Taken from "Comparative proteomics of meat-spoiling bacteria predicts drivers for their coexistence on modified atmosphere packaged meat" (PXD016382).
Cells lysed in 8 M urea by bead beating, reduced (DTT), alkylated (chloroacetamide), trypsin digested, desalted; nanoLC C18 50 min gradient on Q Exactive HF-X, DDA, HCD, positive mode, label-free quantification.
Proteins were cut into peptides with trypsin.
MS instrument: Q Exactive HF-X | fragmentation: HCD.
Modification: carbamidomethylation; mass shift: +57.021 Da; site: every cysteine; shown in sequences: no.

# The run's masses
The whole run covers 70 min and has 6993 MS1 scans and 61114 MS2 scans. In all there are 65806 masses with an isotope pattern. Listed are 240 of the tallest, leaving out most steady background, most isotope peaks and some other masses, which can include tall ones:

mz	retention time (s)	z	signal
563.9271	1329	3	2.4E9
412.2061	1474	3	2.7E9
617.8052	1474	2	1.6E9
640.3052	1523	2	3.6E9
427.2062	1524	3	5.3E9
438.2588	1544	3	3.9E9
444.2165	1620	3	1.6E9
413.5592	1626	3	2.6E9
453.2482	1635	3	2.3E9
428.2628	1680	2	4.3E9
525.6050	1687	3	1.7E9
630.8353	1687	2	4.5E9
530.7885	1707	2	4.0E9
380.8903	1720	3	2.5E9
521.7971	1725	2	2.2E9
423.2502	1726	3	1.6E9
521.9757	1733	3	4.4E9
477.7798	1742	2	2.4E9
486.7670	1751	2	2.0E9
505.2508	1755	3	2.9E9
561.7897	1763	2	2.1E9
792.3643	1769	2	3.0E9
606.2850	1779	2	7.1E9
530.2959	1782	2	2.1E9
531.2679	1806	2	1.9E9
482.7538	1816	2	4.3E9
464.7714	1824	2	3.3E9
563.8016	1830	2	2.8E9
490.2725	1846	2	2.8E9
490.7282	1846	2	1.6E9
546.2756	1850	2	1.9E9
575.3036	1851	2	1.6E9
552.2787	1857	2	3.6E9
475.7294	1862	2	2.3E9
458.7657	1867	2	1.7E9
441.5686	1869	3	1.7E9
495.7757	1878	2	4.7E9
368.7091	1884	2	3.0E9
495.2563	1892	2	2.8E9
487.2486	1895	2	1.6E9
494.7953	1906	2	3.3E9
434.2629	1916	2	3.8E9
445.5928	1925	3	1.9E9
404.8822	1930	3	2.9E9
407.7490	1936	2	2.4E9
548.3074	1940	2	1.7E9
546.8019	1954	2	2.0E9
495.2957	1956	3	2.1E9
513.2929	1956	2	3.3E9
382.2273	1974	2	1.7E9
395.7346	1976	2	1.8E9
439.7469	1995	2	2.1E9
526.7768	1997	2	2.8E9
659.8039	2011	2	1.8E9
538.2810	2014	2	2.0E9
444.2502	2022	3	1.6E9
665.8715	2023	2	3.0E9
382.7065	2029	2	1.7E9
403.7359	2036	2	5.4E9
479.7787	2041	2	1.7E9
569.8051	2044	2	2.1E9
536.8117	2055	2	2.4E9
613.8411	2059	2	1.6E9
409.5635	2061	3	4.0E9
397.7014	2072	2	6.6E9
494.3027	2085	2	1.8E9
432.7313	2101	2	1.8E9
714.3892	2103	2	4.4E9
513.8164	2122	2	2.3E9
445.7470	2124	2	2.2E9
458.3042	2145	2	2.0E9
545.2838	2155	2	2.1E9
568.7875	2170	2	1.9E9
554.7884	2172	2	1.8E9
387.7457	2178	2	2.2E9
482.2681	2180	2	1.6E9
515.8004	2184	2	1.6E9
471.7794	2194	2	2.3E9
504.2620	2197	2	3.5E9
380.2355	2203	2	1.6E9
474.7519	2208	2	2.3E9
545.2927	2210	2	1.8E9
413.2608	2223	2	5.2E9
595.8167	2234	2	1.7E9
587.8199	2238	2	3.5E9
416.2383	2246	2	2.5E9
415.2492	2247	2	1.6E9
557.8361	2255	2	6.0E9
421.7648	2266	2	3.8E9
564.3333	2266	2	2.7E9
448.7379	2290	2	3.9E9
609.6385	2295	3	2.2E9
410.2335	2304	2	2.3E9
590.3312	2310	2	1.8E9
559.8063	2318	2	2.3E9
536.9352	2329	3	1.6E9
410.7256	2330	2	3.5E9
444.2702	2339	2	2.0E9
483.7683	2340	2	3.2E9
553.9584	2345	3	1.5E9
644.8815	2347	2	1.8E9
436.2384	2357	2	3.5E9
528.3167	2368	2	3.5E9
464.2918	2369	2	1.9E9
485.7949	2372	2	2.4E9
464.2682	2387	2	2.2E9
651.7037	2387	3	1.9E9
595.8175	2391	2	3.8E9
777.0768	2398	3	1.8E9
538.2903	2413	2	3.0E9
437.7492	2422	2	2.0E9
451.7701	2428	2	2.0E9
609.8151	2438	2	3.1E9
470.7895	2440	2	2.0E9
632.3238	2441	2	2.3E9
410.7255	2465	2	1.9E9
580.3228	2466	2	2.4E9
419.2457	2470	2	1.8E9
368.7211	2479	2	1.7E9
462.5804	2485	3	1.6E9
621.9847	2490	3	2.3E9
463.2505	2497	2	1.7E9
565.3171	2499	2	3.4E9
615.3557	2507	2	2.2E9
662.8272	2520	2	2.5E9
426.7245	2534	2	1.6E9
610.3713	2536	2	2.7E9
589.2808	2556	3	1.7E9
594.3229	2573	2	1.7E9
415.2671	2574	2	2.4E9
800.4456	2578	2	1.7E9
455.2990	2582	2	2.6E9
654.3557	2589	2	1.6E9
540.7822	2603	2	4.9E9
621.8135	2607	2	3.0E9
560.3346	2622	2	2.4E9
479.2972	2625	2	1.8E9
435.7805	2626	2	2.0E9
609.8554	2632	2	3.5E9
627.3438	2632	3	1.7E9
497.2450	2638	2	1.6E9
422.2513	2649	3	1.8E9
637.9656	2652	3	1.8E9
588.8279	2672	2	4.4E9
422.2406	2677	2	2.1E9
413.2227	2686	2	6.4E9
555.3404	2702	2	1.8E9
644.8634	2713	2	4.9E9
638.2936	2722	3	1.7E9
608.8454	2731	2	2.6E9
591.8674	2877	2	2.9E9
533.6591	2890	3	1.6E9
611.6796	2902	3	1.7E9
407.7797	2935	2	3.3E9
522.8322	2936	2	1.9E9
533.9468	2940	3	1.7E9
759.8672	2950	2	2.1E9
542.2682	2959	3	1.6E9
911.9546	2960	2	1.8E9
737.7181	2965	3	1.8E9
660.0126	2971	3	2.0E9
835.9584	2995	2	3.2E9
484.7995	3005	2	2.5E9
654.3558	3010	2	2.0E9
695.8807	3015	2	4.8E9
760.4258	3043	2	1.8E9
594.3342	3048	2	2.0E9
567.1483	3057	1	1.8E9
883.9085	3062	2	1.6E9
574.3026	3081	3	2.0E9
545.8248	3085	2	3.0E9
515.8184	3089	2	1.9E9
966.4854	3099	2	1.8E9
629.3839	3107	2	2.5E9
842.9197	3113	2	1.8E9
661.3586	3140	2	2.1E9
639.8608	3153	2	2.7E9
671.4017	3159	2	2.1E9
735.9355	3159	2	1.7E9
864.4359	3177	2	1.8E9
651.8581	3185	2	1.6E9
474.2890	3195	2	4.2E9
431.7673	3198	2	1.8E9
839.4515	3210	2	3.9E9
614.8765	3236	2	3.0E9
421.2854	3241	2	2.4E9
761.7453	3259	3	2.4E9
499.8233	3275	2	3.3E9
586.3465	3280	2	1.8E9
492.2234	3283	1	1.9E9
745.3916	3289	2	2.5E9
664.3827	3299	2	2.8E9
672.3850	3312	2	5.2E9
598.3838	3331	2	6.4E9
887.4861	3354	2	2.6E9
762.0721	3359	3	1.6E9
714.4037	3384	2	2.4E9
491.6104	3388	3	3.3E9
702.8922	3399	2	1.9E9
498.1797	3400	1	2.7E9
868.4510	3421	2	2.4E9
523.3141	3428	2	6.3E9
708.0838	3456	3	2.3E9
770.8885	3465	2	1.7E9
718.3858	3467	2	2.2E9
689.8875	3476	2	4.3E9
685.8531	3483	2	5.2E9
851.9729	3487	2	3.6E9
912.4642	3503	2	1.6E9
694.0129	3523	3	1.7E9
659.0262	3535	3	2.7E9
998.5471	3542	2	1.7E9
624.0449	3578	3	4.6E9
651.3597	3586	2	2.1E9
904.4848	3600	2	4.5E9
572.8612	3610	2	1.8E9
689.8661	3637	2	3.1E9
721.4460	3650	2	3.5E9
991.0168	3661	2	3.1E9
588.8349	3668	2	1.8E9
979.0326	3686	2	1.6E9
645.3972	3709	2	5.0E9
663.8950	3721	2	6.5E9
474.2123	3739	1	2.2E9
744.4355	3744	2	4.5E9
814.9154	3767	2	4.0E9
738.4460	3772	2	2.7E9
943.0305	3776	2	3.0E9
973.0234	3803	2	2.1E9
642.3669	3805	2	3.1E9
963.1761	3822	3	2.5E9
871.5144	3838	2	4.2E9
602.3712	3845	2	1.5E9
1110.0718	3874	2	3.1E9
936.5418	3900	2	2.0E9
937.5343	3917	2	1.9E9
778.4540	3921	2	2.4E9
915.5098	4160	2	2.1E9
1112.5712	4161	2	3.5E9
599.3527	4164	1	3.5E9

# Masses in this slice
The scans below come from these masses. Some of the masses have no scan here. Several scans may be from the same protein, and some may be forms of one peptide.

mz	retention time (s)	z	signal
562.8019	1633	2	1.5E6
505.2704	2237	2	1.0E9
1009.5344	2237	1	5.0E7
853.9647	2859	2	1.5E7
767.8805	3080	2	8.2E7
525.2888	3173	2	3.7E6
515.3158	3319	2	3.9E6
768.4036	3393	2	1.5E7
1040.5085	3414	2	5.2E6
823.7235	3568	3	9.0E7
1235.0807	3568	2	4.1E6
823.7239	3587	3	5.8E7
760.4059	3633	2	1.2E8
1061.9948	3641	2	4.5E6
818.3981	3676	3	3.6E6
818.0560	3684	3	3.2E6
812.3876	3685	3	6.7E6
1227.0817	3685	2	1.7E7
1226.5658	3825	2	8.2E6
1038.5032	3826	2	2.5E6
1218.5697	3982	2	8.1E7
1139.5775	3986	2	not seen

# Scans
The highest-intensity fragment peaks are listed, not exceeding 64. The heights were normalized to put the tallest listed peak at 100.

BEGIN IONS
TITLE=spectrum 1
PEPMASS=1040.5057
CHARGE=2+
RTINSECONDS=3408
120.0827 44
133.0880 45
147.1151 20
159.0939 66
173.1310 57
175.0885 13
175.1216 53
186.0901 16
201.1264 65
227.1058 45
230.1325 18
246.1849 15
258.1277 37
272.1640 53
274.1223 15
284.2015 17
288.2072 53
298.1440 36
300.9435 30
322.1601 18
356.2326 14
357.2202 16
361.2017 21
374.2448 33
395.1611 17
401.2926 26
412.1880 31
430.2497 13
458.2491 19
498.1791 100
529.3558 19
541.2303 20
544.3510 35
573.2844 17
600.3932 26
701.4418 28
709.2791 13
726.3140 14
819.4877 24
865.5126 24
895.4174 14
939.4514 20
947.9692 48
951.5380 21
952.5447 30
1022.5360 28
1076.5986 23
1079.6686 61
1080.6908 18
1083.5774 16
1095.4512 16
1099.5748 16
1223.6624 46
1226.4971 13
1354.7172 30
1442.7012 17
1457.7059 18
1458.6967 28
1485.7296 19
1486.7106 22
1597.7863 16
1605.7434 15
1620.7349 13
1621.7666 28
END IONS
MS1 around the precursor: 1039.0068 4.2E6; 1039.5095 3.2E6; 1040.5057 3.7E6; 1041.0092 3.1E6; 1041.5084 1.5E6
Matches:
- ANPEANEMFQEFQGIQVK - high
Ion assignments: 120.0827 immonium F | 147.1151 y(1)+ | 186.0901 b(2)+ | 246.1849 y(2)+ | 298.1440 int. PEA | 356.2326 y(3)-H2O+ | 357.2202 y(3)-NH3+ | 374.2448 y(3)+ | 395.1611 b(4)-NH3+ | 412.1880 b(4)+ | 541.2303 int. PEANE | 544.3510 y(5)+ | 726.3140 b(7)+ | 819.4877 y(7)+ | 939.4514 y(16)-NH3++ | 947.9692 y(16)++ | 1076.5986 y(9)+ | 1223.6624 y(10)+ | 1354.7172 y(11)+ | 1597.7863 y(13)+
Probably mixed in: TVAWYDNEM(ox)SYTAQLIR, charge 2, m/z 1039.00; its peaks: 175.1216 y(1)+ | 201.1264 b(2)+ | 272.1640 b(3)+ | 288.2072 y(2)+ | 401.2926 y(3)+ | 458.2491 b(4)+ | 529.3558 y(4)+ | 600.3932 y(5)+ | 701.4418 y(6)+ | 951.5380 y(8)+

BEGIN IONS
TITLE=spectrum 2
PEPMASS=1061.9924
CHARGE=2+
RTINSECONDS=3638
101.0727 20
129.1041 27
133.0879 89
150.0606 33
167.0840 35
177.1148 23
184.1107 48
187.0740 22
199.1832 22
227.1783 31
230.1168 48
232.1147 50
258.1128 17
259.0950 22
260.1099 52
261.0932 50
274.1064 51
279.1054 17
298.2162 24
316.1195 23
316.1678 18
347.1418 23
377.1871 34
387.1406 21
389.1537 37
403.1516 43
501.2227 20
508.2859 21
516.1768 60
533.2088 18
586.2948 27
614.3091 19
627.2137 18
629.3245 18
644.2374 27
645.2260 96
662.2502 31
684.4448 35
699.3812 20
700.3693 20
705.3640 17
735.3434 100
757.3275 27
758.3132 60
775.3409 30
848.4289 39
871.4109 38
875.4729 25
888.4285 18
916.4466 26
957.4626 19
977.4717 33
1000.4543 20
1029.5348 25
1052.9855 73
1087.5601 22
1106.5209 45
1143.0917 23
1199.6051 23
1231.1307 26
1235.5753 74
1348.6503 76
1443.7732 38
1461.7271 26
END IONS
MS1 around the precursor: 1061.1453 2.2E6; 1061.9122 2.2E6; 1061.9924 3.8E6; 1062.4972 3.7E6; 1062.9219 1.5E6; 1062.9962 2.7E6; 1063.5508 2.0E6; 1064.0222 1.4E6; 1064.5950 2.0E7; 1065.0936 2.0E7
Matches:
- QMSGEEILEEEIKEAQEM - high
Ion assignments: 101.0727 a(1)+ | 150.0606 y(1)+ | 187.0740 int. GE | 199.1832 int. IL-CO | 227.1783 int. IL | 230.1168 int. QE-CO | 232.1147 a(2)+ | 258.1128 int. QE | 259.0950 int. EE | 260.1099 b(2)+ | 261.0932 y(2)-H2O+ | 274.1064 int. SGE | 279.1054 y(2)+ | 316.1195 int. GEE | 347.1418 b(3)+ | 387.1406 b(4)-NH3+ | 389.1537 y(3)-H2O+ | 403.1516 int. SGEE | 501.2227 int. LEEE | 516.1768 b(5)-NH3+ | 533.2088 b(5)+ | 644.2374 b(6)-H2O+ | 645.2260 b(6)-NH3+ | 662.2502 b(6)+ | 735.3434 y(6)+ | 757.3275 b(7)-H2O+ | 758.3132 b(7)-NH3+ | 775.3409 b(7)+ | 848.4289 y(7)+ | 871.4109 b(8)-NH3+ | 888.4285 b(8)+ | 977.4717 y(8)+ | 1000.4543 b(9)-NH3+ | 1052.9855 parent-H2O++ | 1106.5209 y(9)+ | 1235.5753 y(10)+ | 1348.6503 y(11)+ | 1461.7271 y(12)+

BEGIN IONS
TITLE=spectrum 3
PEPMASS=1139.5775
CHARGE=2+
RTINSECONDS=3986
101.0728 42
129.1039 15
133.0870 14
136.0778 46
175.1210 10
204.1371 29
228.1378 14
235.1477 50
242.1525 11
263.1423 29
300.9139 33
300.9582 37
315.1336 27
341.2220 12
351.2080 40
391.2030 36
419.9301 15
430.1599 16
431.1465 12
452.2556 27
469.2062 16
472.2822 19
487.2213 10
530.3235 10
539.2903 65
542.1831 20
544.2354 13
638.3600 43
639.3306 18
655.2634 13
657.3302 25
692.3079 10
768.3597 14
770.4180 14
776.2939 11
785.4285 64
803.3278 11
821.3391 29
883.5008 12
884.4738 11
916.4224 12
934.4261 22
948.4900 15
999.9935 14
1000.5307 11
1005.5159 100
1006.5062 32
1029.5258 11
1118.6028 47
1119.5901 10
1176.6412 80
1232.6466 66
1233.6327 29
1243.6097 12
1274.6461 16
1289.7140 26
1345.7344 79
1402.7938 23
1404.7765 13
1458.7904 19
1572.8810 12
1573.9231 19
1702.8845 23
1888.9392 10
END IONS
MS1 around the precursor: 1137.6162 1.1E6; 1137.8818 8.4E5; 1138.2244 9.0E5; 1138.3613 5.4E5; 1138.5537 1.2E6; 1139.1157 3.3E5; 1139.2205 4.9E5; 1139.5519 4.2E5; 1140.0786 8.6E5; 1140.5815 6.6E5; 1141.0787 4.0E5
Matches: no confident match

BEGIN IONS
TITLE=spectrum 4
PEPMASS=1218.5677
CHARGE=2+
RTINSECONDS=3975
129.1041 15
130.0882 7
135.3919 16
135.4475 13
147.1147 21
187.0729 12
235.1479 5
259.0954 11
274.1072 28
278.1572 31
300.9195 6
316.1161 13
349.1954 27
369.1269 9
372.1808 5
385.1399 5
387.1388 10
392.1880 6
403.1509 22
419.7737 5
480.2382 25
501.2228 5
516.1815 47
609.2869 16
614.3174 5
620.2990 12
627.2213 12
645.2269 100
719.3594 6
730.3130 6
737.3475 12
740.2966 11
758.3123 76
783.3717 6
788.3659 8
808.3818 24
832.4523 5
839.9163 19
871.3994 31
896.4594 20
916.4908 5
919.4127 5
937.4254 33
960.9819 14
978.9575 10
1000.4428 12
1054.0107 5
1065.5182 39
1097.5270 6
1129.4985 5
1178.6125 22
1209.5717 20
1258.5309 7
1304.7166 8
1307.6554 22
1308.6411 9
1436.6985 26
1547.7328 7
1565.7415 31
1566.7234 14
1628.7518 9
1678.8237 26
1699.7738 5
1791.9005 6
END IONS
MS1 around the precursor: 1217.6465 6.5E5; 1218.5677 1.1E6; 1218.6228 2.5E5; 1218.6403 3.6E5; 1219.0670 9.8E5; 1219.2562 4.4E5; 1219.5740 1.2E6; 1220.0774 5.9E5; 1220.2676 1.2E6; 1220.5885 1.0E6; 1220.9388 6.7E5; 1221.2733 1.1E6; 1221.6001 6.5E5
Matches:
- (pyro)-QMSGEEILEEEIKEAQEMAMK - high
Ion assignments: 129.1041 y(1)-H2O+ | 130.0882 y(1)-NH3+ | 147.1147 y(1)+ | 187.0729 int. GE | 259.0954 int. EE | 274.1072 int. SGE | 278.1572 y(2)+ | 316.1161 int. GEE | 349.1954 y(3)+ | 369.1269 b(4)-H2O+ | 372.1808 int. EEI | 387.1388 b(4)+ | 403.1509 int. SGEE | 480.2382 y(4)+ | 501.2228 int. LEEE | 516.1815 b(5)+ | 609.2869 y(5)+ | 627.2213 b(6)-H2O+ | 645.2269 b(6)+ | 730.3130 a(7)+ | 737.3475 y(6)+ | 740.2966 b(7)-H2O+ | 758.3123 b(7)+ | 783.3717 y(13)++ | 808.3818 y(7)+ | 839.9163 y(14)++ | 871.3994 b(8)+ | 896.4594 y(15)++ | 919.4127 y(8)-H2O+ | 937.4254 y(8)+ | 960.9819 y(16)++ | 978.9575 b(17)++ | 1000.4428 b(9)+ | 1054.0107 y(18)++ | 1065.5182 y(9)+ | 1097.5270 y(19)++ | 1178.6125 y(10)+ | 1209.5717 parent-H2O++ | 1258.5309 b(11)+ | 1307.6554 y(11)+ | 1436.6985 y(12)+ | 1547.7328 y(13)-H2O+ | 1565.7415 y(13)+ | 1628.7518 b(14)+ | 1678.8237 y(14)+ | 1791.9005 y(15)+

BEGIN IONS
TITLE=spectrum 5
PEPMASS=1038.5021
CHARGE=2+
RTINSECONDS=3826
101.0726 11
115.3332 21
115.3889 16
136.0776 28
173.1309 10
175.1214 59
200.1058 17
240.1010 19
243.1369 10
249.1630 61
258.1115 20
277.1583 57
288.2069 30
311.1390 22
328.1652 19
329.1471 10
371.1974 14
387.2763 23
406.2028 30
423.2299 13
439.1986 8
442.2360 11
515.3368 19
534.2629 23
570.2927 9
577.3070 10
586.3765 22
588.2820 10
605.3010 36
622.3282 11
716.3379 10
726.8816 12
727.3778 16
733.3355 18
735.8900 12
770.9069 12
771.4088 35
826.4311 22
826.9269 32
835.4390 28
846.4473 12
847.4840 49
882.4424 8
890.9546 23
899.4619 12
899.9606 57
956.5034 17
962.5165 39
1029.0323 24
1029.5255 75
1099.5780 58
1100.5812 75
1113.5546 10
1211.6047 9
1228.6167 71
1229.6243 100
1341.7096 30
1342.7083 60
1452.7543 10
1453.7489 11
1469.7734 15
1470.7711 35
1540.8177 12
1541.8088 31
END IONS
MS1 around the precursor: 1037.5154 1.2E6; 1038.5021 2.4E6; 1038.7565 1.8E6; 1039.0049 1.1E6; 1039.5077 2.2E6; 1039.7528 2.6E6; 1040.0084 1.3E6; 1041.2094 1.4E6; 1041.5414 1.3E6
Matches: not identified

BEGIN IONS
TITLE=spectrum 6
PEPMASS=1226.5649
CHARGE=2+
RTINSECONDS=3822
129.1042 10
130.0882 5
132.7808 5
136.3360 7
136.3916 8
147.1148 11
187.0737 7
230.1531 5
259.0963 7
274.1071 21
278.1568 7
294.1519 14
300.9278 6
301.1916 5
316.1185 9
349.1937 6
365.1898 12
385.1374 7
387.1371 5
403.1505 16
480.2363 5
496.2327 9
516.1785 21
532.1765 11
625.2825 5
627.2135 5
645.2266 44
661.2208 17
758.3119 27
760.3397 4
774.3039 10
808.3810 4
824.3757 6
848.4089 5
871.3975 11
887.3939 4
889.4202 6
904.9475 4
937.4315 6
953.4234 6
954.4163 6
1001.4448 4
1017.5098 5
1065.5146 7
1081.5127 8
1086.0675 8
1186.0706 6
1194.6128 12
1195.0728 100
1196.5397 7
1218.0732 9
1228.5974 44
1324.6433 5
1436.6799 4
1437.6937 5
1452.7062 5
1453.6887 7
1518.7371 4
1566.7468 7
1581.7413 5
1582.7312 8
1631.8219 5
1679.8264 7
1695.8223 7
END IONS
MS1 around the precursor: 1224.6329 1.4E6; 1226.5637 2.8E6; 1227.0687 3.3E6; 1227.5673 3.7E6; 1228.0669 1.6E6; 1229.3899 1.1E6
Relative to scan 4, the neutral mass is about 15.99 Da heavier. Shared peaks include that scan's b(4)+, b(5)+, b(6)+, b(7)+, b(8)+ and y(1)+. Shifted by that mass: scan 4's y(2)+ to 294.1519, y(3)+ to 365.1898, y(4)+ to 496.2327, y(5)+ to 625.2825, y(7)+ to 824.3757.
Matches:
- (pyro)-QMSGEEILEEEIKEAQEMAM(ox)K - fairly high
- (pyro)-QMSGEEILEEEIKEAQEM(ox)AMK - very low
Same sequence; the site is what is uncertain.
Ion assignments, assuming the first: 129.1042 y(1)-H2O+ | 130.0882 y(1)-NH3+ | 147.1148 y(1)+ | 230.1531 y(2)-CH4SO+ | 274.1071 int. SGE | 294.1519 y(2)+ | 301.1916 y(3)-CH4SO+ | 316.1185 int. GEE | 365.1898 y(3)+ | 387.1371 b(4)+ | 403.1505 int. SGEE | 496.2327 y(4)+ | 516.1785 b(5)+ | 625.2825 y(5)+ | 627.2135 b(6)-H2O+ | 645.2266 b(6)+ | 758.3119 b(7)+ | 824.3757 y(7)+ | 871.3975 b(8)+ | 889.4202 y(8)-CH4SO+ | 953.4234 y(8)+ | 1017.5098 y(9)-CH4SO+ | 1081.5127 y(9)+ | 1581.7413 y(13)+ | 1582.7312 y(13)+ iso1

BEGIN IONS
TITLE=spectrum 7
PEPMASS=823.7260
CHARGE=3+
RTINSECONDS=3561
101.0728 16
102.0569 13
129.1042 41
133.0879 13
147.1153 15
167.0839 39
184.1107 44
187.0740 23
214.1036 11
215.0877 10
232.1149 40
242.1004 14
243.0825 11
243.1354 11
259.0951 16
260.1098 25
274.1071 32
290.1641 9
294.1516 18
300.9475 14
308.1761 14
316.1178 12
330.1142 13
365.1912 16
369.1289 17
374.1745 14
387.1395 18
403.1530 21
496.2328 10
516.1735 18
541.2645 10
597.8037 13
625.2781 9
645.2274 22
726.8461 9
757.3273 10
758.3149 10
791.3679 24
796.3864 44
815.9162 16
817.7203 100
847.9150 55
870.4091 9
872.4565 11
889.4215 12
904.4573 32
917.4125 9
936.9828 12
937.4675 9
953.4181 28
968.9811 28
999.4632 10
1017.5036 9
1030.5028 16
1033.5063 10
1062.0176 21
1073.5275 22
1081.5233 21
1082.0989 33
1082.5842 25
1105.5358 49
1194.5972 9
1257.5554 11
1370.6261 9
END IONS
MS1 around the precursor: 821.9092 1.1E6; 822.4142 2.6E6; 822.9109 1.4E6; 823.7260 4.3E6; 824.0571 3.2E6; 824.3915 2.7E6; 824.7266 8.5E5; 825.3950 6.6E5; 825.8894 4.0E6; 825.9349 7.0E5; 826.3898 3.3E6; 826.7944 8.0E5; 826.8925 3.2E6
Against scan 6, the neutral mass is about 17.04 Da heavier. The peaks in common include that scan's y(1)+, y(2)+, y(3)+, y(4)+, y(5)+, y(8)+ and y(9)+.
Matches:
- QMSGEEILEEEIKEAQEMAM(ox)K - high
Ion assignments: 101.0728 a(1)+ | 102.0569 immonium E | 129.1042 y(1)-H2O+ | 147.1153 y(1)+ | 187.0740 int. GE | 232.1149 a(2)+ | 242.1004 b(2)-H2O+ | 243.0825 b(2)-NH3+ | 243.1354 int. EI | 259.0951 int. EE | 260.1098 b(2)+ | 274.1071 int. SGE | 294.1516 y(2)+ | 316.1178 int. GEE | 330.1142 b(3)-NH3+ | 365.1912 y(3)+ | 387.1395 b(4)-NH3+ | 403.1530 int. SGEE | 496.2328 y(4)+ | 541.2645 y(9)++ | 597.8037 y(10)++ | 625.2781 y(5)+ | 645.2274 b(6)-NH3+ | 726.8461 y(12)++ | 757.3273 b(7)-H2O+ | 758.3149 b(7)-NH3+ | 791.3679 y(13)++ | 815.9162 y(14)-CH4SO++ | 817.7203 parent-H2O+++ | 847.9150 y(14)++ | 870.4091 b(8)-H2O+ | 872.4565 y(15)-CH4SO++ | 889.4215 y(8)-CH4SO+ | 904.4573 y(15)++ | 936.9828 y(16)-CH4SO++ | 953.4181 y(8)+ | 968.9811 y(16)++ | 999.4632 b(9)-H2O+ | 1033.5063 y(17)++ | 1062.0176 y(18)++ | 1073.5275 y(19)-CH4SO++ | 1081.5233 y(9)+ | 1105.5358 y(19)++ | 1194.5972 y(10)+ | 1257.5554 b(11)-H2O+ | 1370.6261 b(12)-H2O+

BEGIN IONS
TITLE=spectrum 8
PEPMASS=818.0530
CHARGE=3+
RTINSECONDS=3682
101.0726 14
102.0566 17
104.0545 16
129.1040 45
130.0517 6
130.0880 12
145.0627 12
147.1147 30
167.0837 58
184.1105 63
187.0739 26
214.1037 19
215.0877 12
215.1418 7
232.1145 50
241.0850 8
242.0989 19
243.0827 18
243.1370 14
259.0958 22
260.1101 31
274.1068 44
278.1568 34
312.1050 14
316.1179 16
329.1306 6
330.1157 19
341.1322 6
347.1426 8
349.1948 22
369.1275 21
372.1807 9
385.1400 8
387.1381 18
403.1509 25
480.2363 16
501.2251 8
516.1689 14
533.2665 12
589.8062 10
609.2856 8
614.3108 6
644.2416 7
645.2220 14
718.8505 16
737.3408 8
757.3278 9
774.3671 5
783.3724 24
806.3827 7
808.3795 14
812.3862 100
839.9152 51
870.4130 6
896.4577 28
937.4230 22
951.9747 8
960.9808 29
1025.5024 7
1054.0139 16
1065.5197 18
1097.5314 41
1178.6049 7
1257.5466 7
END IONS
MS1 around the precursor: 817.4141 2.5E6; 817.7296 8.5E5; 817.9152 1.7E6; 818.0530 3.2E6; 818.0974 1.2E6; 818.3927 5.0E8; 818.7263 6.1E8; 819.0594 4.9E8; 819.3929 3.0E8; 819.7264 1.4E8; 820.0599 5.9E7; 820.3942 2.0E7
Relative to scan 4, the neutral mass is about 16.02 Da heavier. Shared peaks include scan 4's y(9)+, y(10)+, y(13)++, y(14)++, y(15)++, y(16)++, y(18)++ and y(19)++.
Matches:
- (pyro)-QM(ox)SGEEILEEEIKEAQEMAMK - fairly high
Ion assignments: 101.0726 immonium Q | 102.0566 immonium E | 104.0545 immonium M | 129.1040 y(1)-H2O+ | 130.0880 y(1)-NH3+ | 147.1147 y(1)+ | 274.1068 int. SGE | 278.1568 y(2)+ | 316.1179 int. GEE | 349.1948 y(3)+ | 372.1807 int. EEI | 403.1509 int. SGEE | 480.2363 y(4)+ | 501.2251 int. LEEE | 533.2665 y(9)++ | 589.8062 y(10)++ | 609.2856 y(5)+ | 718.8505 y(12)++ | 737.3408 y(6)+ | 774.3671 y(13)-H2O++ | 783.3724 y(13)++ | 808.3795 y(7)+ | 839.9152 y(14)++ | 896.4577 y(15)++ | 937.4230 y(8)+ | 951.9747 y(16)-H2O++ | 960.9808 y(16)++ | 1025.5024 y(17)++ | 1054.0139 y(18)++ | 1065.5197 y(9)+ | 1097.5314 y(19)++ | 1178.6049 y(10)+

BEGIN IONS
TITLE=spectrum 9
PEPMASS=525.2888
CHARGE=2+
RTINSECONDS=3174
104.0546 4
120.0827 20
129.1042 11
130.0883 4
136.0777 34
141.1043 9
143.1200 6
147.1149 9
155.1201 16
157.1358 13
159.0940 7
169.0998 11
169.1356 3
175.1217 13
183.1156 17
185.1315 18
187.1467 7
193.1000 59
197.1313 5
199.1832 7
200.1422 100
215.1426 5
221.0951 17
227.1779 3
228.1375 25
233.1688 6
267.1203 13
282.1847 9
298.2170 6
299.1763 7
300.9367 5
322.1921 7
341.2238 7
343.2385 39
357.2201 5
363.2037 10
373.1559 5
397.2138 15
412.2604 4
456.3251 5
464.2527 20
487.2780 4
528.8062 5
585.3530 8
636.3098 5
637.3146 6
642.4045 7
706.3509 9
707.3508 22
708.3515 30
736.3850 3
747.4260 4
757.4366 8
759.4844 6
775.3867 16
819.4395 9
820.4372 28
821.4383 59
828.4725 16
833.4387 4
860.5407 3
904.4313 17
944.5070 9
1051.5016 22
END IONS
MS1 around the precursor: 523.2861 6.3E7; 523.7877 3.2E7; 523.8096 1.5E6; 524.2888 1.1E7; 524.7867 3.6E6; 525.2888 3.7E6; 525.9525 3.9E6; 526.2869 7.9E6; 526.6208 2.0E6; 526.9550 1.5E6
Matches:
- GYADWLPVK selected as M+1 - fairly high
Ion assignments: 129.1042 y(1)-H2O+ | 130.0883 y(1)-NH3+ | 136.0777 immonium Y | 147.1149 y(1)+ | 159.0940 immonium W | 193.1000 a(2)+ | 221.0951 b(2)+ | 343.2385 y(3)+ | 373.1559 int. ADW | 456.3251 y(4)+ | 642.4045 y(5)+ | 757.4366 y(6)+ | 828.4725 y(7)+

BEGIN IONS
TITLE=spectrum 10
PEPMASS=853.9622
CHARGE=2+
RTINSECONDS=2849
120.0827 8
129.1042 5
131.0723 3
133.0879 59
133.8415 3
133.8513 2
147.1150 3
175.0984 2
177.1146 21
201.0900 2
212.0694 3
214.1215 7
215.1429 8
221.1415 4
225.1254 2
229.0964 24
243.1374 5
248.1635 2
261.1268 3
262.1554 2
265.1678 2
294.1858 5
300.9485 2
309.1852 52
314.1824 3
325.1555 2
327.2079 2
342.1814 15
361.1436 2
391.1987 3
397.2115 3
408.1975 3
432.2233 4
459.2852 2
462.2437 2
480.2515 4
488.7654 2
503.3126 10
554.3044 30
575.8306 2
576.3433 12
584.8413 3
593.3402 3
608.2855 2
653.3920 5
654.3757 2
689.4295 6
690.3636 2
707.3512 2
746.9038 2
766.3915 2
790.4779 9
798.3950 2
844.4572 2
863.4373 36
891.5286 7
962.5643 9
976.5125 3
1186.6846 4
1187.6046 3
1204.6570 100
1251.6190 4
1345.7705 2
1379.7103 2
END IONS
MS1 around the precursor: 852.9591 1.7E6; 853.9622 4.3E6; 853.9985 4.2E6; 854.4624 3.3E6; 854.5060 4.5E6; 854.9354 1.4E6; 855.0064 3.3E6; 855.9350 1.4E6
Matches: unassigned

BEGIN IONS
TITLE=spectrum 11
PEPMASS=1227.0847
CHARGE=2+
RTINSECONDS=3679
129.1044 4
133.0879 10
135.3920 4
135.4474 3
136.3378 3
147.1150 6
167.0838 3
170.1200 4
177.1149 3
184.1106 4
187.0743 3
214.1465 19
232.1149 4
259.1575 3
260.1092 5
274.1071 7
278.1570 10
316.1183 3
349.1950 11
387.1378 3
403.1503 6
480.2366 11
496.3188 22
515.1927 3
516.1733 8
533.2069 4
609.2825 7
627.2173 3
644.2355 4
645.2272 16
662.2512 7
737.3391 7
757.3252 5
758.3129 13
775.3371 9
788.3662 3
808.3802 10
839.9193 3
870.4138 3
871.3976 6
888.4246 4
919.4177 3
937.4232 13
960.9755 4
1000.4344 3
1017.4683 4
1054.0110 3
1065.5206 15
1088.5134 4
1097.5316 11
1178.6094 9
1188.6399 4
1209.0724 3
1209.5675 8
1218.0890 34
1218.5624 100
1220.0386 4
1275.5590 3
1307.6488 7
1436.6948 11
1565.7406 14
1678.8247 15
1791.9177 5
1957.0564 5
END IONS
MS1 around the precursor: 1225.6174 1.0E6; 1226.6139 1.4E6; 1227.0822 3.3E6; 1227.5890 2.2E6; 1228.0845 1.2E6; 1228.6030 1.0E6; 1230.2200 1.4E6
Relative to scan 7, the neutral mass is about 16.00 Da lighter. The peaks in common include that scan's b(2)+ and y(1)+. Moved by the same mass: scan 7's y(2)+ to 278.1570, y(3)+ to 349.1950, y(4)+ to 480.2366, y(5)+ to 609.2825, y(8)+ to 937.4232.
Matches:
- QMSGEEILEEEIKEAQEMAMK - high
Ion assignments: 129.1044 y(1)-H2O+ | 147.1150 y(1)+ | 187.0743 int. GE | 232.1149 a(2)+ | 260.1092 b(2)+ | 274.1071 int. SGE | 278.1570 y(2)+ | 316.1183 int. GEE | 349.1950 y(3)+ | 387.1378 b(4)-NH3+ | 403.1503 int. SGEE | 480.2366 y(4)+ | 533.2069 b(5)+ | 609.2825 y(5)+ | 645.2272 b(6)-NH3+ | 662.2512 b(6)+ | 737.3391 y(6)+ | 757.3252 b(7)-H2O+ | 758.3129 b(7)-NH3+ | 775.3371 b(7)+ | 808.3802 y(7)+ | 839.9193 y(14)++ | 870.4138 b(8)-H2O+ | 871.3976 b(8)-NH3+ | 888.4246 b(8)+ | 919.4177 y(8)-H2O+ | 937.4232 y(8)+ | 960.9755 y(16)++ | 1000.4344 b(9)-NH3+ | 1017.4683 b(9)+ | 1054.0110 y(18)++ | 1065.5206 y(9)+ | 1088.5134 b(19)++ | 1097.5316 y(19)++ | 1178.6094 y(10)+ | 1218.5624 parent-NH3++ | 1275.5590 b(11)+ | 1307.6488 y(11)+ | 1436.6948 y(12)+ | 1565.7406 y(13)+ | 1678.8247 y(14)+ | 1791.9177 y(15)+

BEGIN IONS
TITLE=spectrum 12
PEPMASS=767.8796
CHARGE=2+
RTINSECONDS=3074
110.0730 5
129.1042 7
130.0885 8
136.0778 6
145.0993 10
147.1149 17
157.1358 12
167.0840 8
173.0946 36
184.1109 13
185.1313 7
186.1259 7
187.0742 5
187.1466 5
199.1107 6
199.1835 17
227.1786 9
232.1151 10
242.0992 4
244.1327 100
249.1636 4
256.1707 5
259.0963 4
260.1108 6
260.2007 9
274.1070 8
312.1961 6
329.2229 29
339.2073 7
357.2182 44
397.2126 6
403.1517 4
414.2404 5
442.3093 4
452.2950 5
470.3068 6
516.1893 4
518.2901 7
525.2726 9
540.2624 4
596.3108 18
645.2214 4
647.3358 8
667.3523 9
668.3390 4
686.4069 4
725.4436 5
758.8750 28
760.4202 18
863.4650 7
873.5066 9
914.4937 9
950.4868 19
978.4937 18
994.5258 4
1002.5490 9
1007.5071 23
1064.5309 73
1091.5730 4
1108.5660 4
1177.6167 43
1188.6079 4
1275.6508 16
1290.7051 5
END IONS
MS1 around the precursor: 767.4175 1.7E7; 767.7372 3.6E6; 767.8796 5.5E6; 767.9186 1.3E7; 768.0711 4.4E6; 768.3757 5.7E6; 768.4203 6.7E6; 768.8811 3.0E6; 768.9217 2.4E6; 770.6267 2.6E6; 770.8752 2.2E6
Compared with scan 2, this peptide measures about 588.23 Da lighter. Recurring here: that scan's b(2)+. Shifted by that mass: that scan's y(6)+ to 147.1149 (y(1)+ here), y(7)+ to 260.2007 (y(2)+ here), y(9)+ to 518.2901 (y(4)+ here), y(10)+ to 647.3358 (y(5)+ here), y(11)+ to 760.4202 (y(6)+ here).
Matches:
- QMSGEEILEEEIK - high
Ion assignments: 129.1042 y(1)-H2O+ | 130.0885 y(1)-NH3+ | 147.1149 y(1)+ | 232.1151 a(2)+ | 242.0992 b(2)-H2O+ | 260.1108 b(2)+ | 260.2007 y(2)+ | 518.2901 y(4)+ | 647.3358 y(5)+ | 758.8750 parent-H2O++ | 760.4202 y(6)+ | 873.5066 y(7)+ | 1002.5490 y(8)+ | 1188.6079 y(10)+ | 1275.6508 y(11)+

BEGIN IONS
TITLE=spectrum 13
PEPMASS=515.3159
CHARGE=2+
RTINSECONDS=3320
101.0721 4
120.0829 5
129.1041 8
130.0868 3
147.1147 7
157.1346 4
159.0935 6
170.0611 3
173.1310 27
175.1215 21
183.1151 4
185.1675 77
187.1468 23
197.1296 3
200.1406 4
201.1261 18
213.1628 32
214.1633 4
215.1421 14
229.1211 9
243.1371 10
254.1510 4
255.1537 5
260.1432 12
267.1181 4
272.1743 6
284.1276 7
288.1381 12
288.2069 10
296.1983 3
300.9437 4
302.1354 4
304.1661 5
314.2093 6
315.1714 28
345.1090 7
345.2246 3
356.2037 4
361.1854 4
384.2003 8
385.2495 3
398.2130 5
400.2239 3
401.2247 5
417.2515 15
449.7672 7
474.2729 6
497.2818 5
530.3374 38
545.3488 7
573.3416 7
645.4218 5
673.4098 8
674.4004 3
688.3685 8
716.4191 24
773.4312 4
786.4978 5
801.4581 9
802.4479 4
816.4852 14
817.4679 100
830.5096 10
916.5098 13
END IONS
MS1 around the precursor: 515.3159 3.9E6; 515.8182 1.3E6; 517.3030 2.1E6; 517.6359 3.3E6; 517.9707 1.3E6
Matches:
- LVTWLLER - high
Ion assignments: 159.0935 immonium W | 173.1310 int. VT-CO | 175.1215 y(1)+ | 183.1151 int. VT-H2O | 185.1675 a(2)+ | 201.1261 int. VT | 213.1628 b(2)+ | 215.1421 int. LE-CO | 243.1371 int. LE | 260.1432 int. TW-CO | 288.1381 int. TW | 296.1983 b(3)-H2O+ | 304.1661 y(2)+ | 314.2093 b(3)+ | 400.2239 y(3)-NH3+ | 401.2247 int. TWL | 417.2515 y(3)+ | 449.7672 y(7)-H2O++ | 530.3374 y(4)+ | 716.4191 y(5)+ | 817.4679 y(6)+

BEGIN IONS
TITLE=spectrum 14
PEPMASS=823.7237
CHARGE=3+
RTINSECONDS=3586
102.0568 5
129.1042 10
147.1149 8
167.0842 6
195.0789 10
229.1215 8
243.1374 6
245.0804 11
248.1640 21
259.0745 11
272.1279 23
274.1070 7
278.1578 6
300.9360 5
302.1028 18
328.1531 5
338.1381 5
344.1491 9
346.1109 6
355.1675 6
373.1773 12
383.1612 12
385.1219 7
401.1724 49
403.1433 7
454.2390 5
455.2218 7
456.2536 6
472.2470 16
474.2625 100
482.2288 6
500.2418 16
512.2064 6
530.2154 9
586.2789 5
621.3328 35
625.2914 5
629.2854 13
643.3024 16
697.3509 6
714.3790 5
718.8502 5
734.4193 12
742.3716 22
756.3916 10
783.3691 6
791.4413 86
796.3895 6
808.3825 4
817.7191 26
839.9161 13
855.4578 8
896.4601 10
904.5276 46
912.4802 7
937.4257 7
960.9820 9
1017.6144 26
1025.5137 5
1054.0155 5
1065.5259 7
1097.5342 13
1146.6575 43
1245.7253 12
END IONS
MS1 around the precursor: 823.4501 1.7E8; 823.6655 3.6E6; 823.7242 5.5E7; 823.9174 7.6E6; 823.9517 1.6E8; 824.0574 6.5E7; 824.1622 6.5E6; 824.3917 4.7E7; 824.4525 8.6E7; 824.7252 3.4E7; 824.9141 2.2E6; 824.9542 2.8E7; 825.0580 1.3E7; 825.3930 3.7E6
Against scan 11, the neutral mass is about 15.99 Da heavier. The peaks in common include that scan's y(2)+, y(7)+, y(8)+, y(9)+, y(14)++, y(16)++, y(18)++ and y(19)++.
Matches:
- QM(ox)SGEEILEEEIKEAQEMAMK - fairly high
Ion assignments: 102.0568 immonium E | 129.1042 y(1)-H2O+ | 147.1149 y(1)+ | 278.1578 y(2)+ | 346.1109 b(3)-NH3+ | 718.8502 y(12)++ | 783.3691 y(13)++ | 808.3825 y(7)+ | 817.7191 parent-H2O+++ | 839.9161 y(14)++ | 896.4601 y(15)++ | 937.4257 y(8)+ | 960.9820 y(16)++ | 1025.5137 y(17)++ | 1054.0155 y(18)++ | 1065.5259 y(9)+ | 1097.5342 y(19)++
Probably mixed in: VGDEVELIGLFPETK, charge 2, m/z 823.45; its peaks: 248.1640 y(2)+ | 272.1279 b(3)+ | 401.1724 b(4)+ | 474.2625 y(4)+ | 500.2418 b(5)+ | 621.3328 y(5)+ | 629.2854 b(6)+ | 734.4193 y(6)+ | 742.3716 b(7)+ | 791.4413 y(7)+ | 855.4578 b(8)+ | 904.5276 y(8)+ | 912.4802 b(9)+ | 1017.6144 y(9)+ | 1146.6575 y(10)+ | 1245.7253 y(11)+

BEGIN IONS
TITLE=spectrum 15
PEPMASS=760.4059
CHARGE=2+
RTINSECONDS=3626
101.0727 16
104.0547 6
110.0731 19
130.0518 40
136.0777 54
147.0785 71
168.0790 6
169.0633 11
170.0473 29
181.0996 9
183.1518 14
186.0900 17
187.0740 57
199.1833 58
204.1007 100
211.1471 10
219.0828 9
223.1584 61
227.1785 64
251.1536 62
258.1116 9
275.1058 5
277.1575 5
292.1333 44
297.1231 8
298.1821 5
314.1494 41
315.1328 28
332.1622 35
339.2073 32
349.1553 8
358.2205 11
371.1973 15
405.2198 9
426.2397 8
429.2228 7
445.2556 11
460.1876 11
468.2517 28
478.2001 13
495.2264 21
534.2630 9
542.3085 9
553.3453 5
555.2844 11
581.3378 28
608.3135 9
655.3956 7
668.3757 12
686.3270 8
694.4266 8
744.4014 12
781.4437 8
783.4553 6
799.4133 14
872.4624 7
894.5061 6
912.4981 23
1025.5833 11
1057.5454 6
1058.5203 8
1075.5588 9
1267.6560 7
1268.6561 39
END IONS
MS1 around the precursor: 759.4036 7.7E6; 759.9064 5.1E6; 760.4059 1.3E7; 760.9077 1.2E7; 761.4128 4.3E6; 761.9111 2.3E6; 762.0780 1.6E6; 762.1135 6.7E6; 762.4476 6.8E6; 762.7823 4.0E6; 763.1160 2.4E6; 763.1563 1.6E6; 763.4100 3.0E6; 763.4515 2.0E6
Matches:
- IIMSPIQELYQGQ - high
Ion assignments: 101.0727 immonium Q | 104.0547 immonium M | 130.0518 y(1)-NH3+ | 136.0777 immonium Y | 147.0785 y(1)+ | 183.1518 int. PI-CO | 186.0900 y(2)-H2O+ | 187.0740 y(2)-NH3+ | 199.1833 a(2)+ | 204.1007 y(2)+ | 211.1471 int. PI | 219.0828 int. MS | 227.1785 b(2)+ | 258.1116 int. QE | 277.1575 int. LY | 292.1333 int. YQ | 298.1821 int. SPI | 314.1494 y(3)-H2O+ | 315.1328 y(3)-NH3+ | 332.1622 y(3)+ | 339.2073 int. PIQ | 349.1553 int. YQG | 358.2205 b(3)+ | 371.1973 int. IQE | 405.2198 int. LYQ | 426.2397 int. SPIQ | 429.2228 int. IMSP | 445.2556 b(4)+ | 468.2517 int. PIQE | 478.2001 y(4)-NH3+ | 495.2264 y(4)+ | 534.2630 int. QELY | 542.3085 b(5)+ | 581.3378 int. PIQEL | 608.3135 y(5)+ | 655.3956 b(6)+ | 744.4014 int. PIQELY | 783.4553 b(7)+ | 912.4981 b(8)+ | 1025.5833 b(9)+ | 1057.5454 y(9)-H2O+ | 1075.5588 y(9)+

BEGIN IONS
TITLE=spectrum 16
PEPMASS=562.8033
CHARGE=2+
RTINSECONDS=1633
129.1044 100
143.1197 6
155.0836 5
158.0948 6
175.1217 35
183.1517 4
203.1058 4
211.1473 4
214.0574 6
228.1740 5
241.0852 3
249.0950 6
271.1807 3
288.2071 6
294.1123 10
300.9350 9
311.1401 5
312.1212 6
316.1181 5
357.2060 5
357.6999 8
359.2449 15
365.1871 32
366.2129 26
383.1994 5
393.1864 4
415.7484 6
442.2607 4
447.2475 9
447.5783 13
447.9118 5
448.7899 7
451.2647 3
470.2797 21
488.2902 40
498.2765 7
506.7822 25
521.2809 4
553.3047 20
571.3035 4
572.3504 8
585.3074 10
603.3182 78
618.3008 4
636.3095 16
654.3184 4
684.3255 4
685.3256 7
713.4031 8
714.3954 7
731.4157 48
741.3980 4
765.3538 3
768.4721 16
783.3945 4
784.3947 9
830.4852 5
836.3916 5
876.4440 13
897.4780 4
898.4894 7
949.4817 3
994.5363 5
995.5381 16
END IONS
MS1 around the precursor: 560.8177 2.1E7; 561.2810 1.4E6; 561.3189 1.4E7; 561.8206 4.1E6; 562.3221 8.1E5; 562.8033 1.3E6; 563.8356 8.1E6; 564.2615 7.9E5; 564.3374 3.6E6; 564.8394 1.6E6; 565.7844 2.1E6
Matches: unknown

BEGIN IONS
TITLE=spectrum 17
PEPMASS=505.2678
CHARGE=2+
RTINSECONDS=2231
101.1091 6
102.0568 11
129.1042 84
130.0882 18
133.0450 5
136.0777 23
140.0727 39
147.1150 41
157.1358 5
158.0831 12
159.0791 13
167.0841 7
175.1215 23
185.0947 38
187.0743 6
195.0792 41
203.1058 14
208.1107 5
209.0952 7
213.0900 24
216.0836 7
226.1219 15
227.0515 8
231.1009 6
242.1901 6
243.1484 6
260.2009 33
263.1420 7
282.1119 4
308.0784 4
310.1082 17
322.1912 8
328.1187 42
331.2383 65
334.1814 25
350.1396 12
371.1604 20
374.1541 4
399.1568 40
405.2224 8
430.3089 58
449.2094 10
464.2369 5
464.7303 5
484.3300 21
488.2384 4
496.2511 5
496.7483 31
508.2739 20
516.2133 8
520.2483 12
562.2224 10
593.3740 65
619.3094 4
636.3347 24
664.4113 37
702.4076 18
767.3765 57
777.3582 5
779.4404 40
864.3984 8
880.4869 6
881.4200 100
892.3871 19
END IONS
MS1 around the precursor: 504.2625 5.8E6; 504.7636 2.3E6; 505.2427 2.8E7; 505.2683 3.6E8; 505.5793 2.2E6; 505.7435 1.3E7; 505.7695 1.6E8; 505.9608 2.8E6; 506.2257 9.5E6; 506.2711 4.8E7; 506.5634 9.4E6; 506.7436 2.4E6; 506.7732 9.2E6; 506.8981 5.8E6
Matches:
- ETDAYVALK - fairly high
Ion assignments: 101.1091 immonium K | 102.0568 a(1)+ | 129.1042 y(1)-H2O+ | 130.0882 y(1)-NH3+ | 136.0777 immonium Y | 147.1150 y(1)+ | 159.0791 int. DA-CO | 187.0743 int. DA | 203.1058 a(2)+ | 213.0900 b(2)-H2O+ | 231.1009 b(2)+ | 242.1901 y(2)-H2O+ | 260.2009 y(2)+ | 263.1420 int. YV | 328.1187 b(3)-H2O+ | 331.2383 y(3)+ | 334.1814 int. AYV | 350.1396 int. DAY | 399.1568 b(4)-H2O+ | 430.3089 y(4)+ | 449.2094 int. DAYV | 562.2224 b(5)-H2O+ | 593.3740 y(5)+ | 664.4113 y(6)+ | 779.4404 y(7)+ | 880.4869 y(8)+

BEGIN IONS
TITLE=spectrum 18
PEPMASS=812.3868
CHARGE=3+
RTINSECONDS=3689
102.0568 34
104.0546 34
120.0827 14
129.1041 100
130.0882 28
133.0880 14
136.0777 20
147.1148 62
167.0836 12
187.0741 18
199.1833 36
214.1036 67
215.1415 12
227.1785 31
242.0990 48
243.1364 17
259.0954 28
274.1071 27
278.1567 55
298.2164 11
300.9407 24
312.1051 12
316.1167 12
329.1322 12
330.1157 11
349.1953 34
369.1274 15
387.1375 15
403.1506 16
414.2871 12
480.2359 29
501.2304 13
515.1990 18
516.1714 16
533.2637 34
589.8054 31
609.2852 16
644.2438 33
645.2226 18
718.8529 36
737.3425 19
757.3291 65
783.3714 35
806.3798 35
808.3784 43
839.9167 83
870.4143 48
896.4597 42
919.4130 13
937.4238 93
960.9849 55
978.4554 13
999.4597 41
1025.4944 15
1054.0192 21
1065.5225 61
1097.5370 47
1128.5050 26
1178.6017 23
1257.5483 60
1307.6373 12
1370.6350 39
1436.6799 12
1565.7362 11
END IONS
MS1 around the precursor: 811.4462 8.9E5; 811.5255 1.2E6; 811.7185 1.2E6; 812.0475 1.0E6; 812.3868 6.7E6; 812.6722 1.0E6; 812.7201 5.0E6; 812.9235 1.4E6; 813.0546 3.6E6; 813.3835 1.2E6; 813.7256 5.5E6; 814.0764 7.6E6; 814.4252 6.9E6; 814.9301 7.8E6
Compared with scan 11, the neutral mass is about 18.02 Da lighter. Shared peaks include that scan's y(7)+, y(8)+, y(9)+, y(10)+, y(13)+, y(14)++, y(16)++ and y(18)++. Moved by the same mass: scan 11's b(5)+ to 515.1990, b(6)+ to 644.2438, b(7)+ to 757.3291, b(8)+ to 870.4143, b(9)+ to 999.4597.
Matches:
- QMS(-h2o)GEEILEEEIKEAQEMAMK - medium
Ion assignments: 102.0568 immonium E | 104.0546 immonium M | 129.1041 y(1)-H2O+ | 130.0882 y(1)-NH3+ | 147.1148 y(1)+ | 187.0741 int. GE | 199.1833 int. IL-CO | 215.1415 int. EI-CO | 227.1785 int. IL | 242.0990 b(2)-H2O+ | 243.1364 int. EI | 259.0954 int. EE | 278.1567 y(2)+ | 312.1051 b(3)-NH3+ | 316.1167 int. GEE | 329.1322 b(3)+ | 349.1953 y(3)+ | 369.1274 b(4)-NH3+ | 387.1375 int. MS(-h2o)GE | 480.2359 y(4)+ | 515.1990 b(5)+ | 533.2637 y(9)++ | 589.8054 y(10)++ | 609.2852 y(5)+ | 644.2438 b(6)+ | 718.8529 y(12)++ | 737.3425 y(6)+ | 757.3291 b(7)+ | 783.3714 y(13)++ | 806.3798 parent-H2O+++ | 808.3784 y(7)+ | 839.9167 y(14)++ | 870.4143 b(8)+ | 896.4597 y(15)++ | 919.4130 y(8)-H2O+ | 937.4238 y(8)+ | 960.9849 y(16)++ | 978.4554 b(17)++ | 999.4597 b(9)+ | 1025.4944 y(17)++ | 1054.0192 y(18)++ | 1065.5225 y(9)+ | 1128.5050 b(10)+ | 1178.6017 y(10)+ | 1257.5483 b(11)+ | 1370.6350 b(12)+ | 1565.7362 y(13)+

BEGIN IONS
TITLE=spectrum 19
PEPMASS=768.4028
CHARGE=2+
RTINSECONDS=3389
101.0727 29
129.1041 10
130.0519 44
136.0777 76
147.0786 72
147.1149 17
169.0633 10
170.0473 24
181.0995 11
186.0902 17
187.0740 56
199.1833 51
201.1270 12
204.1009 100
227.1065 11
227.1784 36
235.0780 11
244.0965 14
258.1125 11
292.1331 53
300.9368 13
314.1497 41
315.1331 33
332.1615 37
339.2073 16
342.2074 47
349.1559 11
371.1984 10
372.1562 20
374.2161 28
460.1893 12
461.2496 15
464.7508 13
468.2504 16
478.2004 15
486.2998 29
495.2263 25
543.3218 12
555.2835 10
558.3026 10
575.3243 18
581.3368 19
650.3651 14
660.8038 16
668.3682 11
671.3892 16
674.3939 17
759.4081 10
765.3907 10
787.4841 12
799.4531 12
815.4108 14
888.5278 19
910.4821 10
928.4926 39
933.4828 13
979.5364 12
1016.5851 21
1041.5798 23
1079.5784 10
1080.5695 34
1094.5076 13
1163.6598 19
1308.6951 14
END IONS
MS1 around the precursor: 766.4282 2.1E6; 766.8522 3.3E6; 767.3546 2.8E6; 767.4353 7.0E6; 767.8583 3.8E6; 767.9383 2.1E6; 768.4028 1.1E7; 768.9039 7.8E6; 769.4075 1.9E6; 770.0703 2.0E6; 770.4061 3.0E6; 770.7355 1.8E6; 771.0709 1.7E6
Relative to scan 15, the neutral mass is about 15.99 Da heavier. The peaks in common include scan 15's b(2)+, y(1)+, y(2)+, y(3)+ and y(4)+. Shifted by that mass: that scan's b(3)+ to 374.2161, b(4)+ to 461.2496, b(5)+ to 558.3026, b(6)+ to 671.3892, b(7)+ to 799.4531.
Matches:
- IIM(ox)SPIQELYQGQ - high
Ion assignments: 101.0727 immonium Q | 130.0519 y(1)-NH3+ | 136.0777 immonium Y | 147.0786 y(1)+ | 186.0902 y(2)-H2O+ | 187.0740 y(2)-NH3+ | 199.1833 a(2)+ | 204.1009 y(2)+ | 227.1784 b(2)+ | 235.0780 int. M(ox)S | 258.1125 int. QE | 292.1331 int. YQ | 314.1497 y(3)-H2O+ | 315.1331 y(3)-NH3+ | 332.1615 y(3)+ | 339.2073 int. PIQ | 349.1559 int. YQG | 371.1984 int. IQE | 374.2161 b(3)+ | 461.2496 b(4)+ | 468.2504 int. PIQE | 478.2004 y(4)-NH3+ | 495.2263 y(4)+ | 558.3026 b(5)+ | 581.3368 int. PIQEL | 671.3892 b(6)+ | 799.4531 b(7)+ | 910.4821 b(8)-H2O+ | 928.4926 b(8)+ | 1041.5798 b(9)+

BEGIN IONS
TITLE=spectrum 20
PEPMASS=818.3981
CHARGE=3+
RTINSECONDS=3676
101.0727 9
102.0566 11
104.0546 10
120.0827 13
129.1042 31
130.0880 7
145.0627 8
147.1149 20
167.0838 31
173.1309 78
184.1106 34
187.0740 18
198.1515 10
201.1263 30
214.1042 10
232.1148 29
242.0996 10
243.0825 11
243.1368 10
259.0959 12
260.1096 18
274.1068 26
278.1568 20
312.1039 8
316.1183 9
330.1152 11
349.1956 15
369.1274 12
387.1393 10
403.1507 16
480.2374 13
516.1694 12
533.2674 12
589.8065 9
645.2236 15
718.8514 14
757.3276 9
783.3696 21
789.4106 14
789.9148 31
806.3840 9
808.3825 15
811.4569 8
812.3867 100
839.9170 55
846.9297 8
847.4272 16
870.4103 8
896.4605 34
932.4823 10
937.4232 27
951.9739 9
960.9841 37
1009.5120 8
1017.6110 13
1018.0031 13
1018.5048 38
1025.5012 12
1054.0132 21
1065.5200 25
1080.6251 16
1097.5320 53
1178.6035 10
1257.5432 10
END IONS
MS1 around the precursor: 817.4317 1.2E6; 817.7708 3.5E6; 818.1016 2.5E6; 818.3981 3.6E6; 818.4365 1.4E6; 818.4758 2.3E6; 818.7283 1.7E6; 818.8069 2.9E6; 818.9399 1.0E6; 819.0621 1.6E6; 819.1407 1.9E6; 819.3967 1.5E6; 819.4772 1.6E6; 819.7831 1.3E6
Same neutral mass as scan 11, in a different charge state and at about the same time. The peaks in common include scan 11's y(7)+, y(8)+, y(9)+, y(10)+, y(14)++, y(16)++, y(18)++ and y(19)++.
Matches:
- QMSGEEILEEEIKEAQEMAMK - fairly high
Ion assignments: 101.0727 a(1)+ | 102.0566 immonium E | 104.0546 immonium M | 129.1042 y(1)-H2O+ | 130.0880 y(1)-NH3+ | 145.0627 int. SG | 147.1149 y(1)+ | 187.0740 int. GE | 232.1148 a(2)+ | 242.0996 b(2)-H2O+ | 243.0825 b(2)-NH3+ | 243.1368 int. EI | 259.0959 int. EE | 260.1096 b(2)+ | 274.1068 int. SGE | 278.1568 y(2)+ | 316.1183 int. GEE | 330.1152 b(3)-NH3+ | 349.1956 y(3)+ | 387.1393 b(4)-NH3+ | 403.1507 int. SGEE | 480.2374 y(4)+ | 533.2674 y(9)++ | 589.8065 y(10)++ | 645.2236 b(6)-NH3+ | 718.8514 y(12)++ | 757.3276 b(7)-H2O+ | 783.3696 y(13)++ | 808.3825 y(7)+ | 812.3867 parent-H2O+++ | 839.9170 y(14)++ | 870.4103 b(8)-H2O+ | 896.4605 y(15)++ | 937.4232 y(8)+ | 951.9739 y(16)-H2O++ | 960.9841 y(16)++ | 1025.5012 y(17)++ | 1054.0132 y(18)++ | 1065.5200 y(9)+ | 1097.5320 y(19)++ | 1178.6035 y(10)+ | 1257.5432 b(11)-H2O+

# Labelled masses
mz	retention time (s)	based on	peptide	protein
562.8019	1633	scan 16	unknown	-
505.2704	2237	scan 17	ETDAYVALK	UPF0342 protein MX635_07290 (A0AAW8R8U0)
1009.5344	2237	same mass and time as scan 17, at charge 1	ETDAYVALK	UPF0342 protein MX635_07290 (A0AAW8R8U0)
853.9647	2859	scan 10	unknown	-
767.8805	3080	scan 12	QMSGEEILEEEIK	UPF0342 protein MX635_07290 (A0AAW8R8U0)
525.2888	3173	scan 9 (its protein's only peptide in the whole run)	GYADWLPVK selected as M+1	ROK family protein (A0AAW8R8Y7) (rests on one peptide)
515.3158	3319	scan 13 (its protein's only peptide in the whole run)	LVTWLLER	ROK family protein (A0AAW8R8Y7) (rests on one peptide)
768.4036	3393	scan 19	IIM(ox)SPIQELYQGQ	UPF0342 protein MX635_07290 (A0AAW8R8U0)
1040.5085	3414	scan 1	ANPEANEMFQEFQGIQVK	UPF0342 protein MX635_07290 (A0AAW8R8U0)
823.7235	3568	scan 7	QMSGEEILEEEIKEAQEMAM(ox)K	UPF0342 protein MX635_07290 (A0AAW8R8U0)
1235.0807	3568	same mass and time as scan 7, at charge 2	QMSGEEILEEEIKEAQEMAM(ox)K	UPF0342 protein MX635_07290 (A0AAW8R8U0)
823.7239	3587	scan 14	QM(ox)SGEEILEEEIKEAQEMAMK	UPF0342 protein MX635_07290 (A0AAW8R8U0)
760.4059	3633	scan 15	IIMSPIQELYQGQ	UPF0342 protein MX635_07290 (A0AAW8R8U0)
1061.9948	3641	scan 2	QMSGEEILEEEIKEAQEM	UPF0342 protein MX635_07290 (A0AAW8R8U0)
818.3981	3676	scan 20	QMSGEEILEEEIKEAQEMAMK	UPF0342 protein MX635_07290 (A0AAW8R8U0)
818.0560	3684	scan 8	(pyro)-QM(ox)SGEEILEEEIKEAQEMAMK	UPF0342 protein MX635_07290 (A0AAW8R8U0)
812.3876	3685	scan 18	QMS(-h2o)GEEILEEEIKEAQEMAMK (uncertain)	UPF0342 protein MX635_07290 (A0AAW8R8U0), if the peptide is right
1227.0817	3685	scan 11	QMSGEEILEEEIKEAQEMAMK	UPF0342 protein MX635_07290 (A0AAW8R8U0)
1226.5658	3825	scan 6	(pyro)-QMSGEEILEEEIKEAQEMAM(ox)K (site uncertain)	UPF0342 protein MX635_07290 (A0AAW8R8U0)
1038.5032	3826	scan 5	unknown	-
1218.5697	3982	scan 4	(pyro)-QMSGEEILEEEIKEAQEMAMK	UPF0342 protein MX635_07290 (A0AAW8R8U0)
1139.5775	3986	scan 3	unknown	-

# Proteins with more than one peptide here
- Scans 1, 2, 4, 6, 7, 8, 11, 12, 14, 15, 17, 19 and 20: 6 peptides of UPF0342 protein MX635_07290 (MX635_07290, A0AAW8R8U0). These scans cover residues 18-26, 34-51, 56-76 and 103-115 of its 115 residues. Scan 18 may belong here too.
- Scans 9 and 13: 2 peptides of ROK family protein (MX635_07115, A0AAW8R8Y7). These scans cover residues 46-53 and 190-198 of its 332 residues.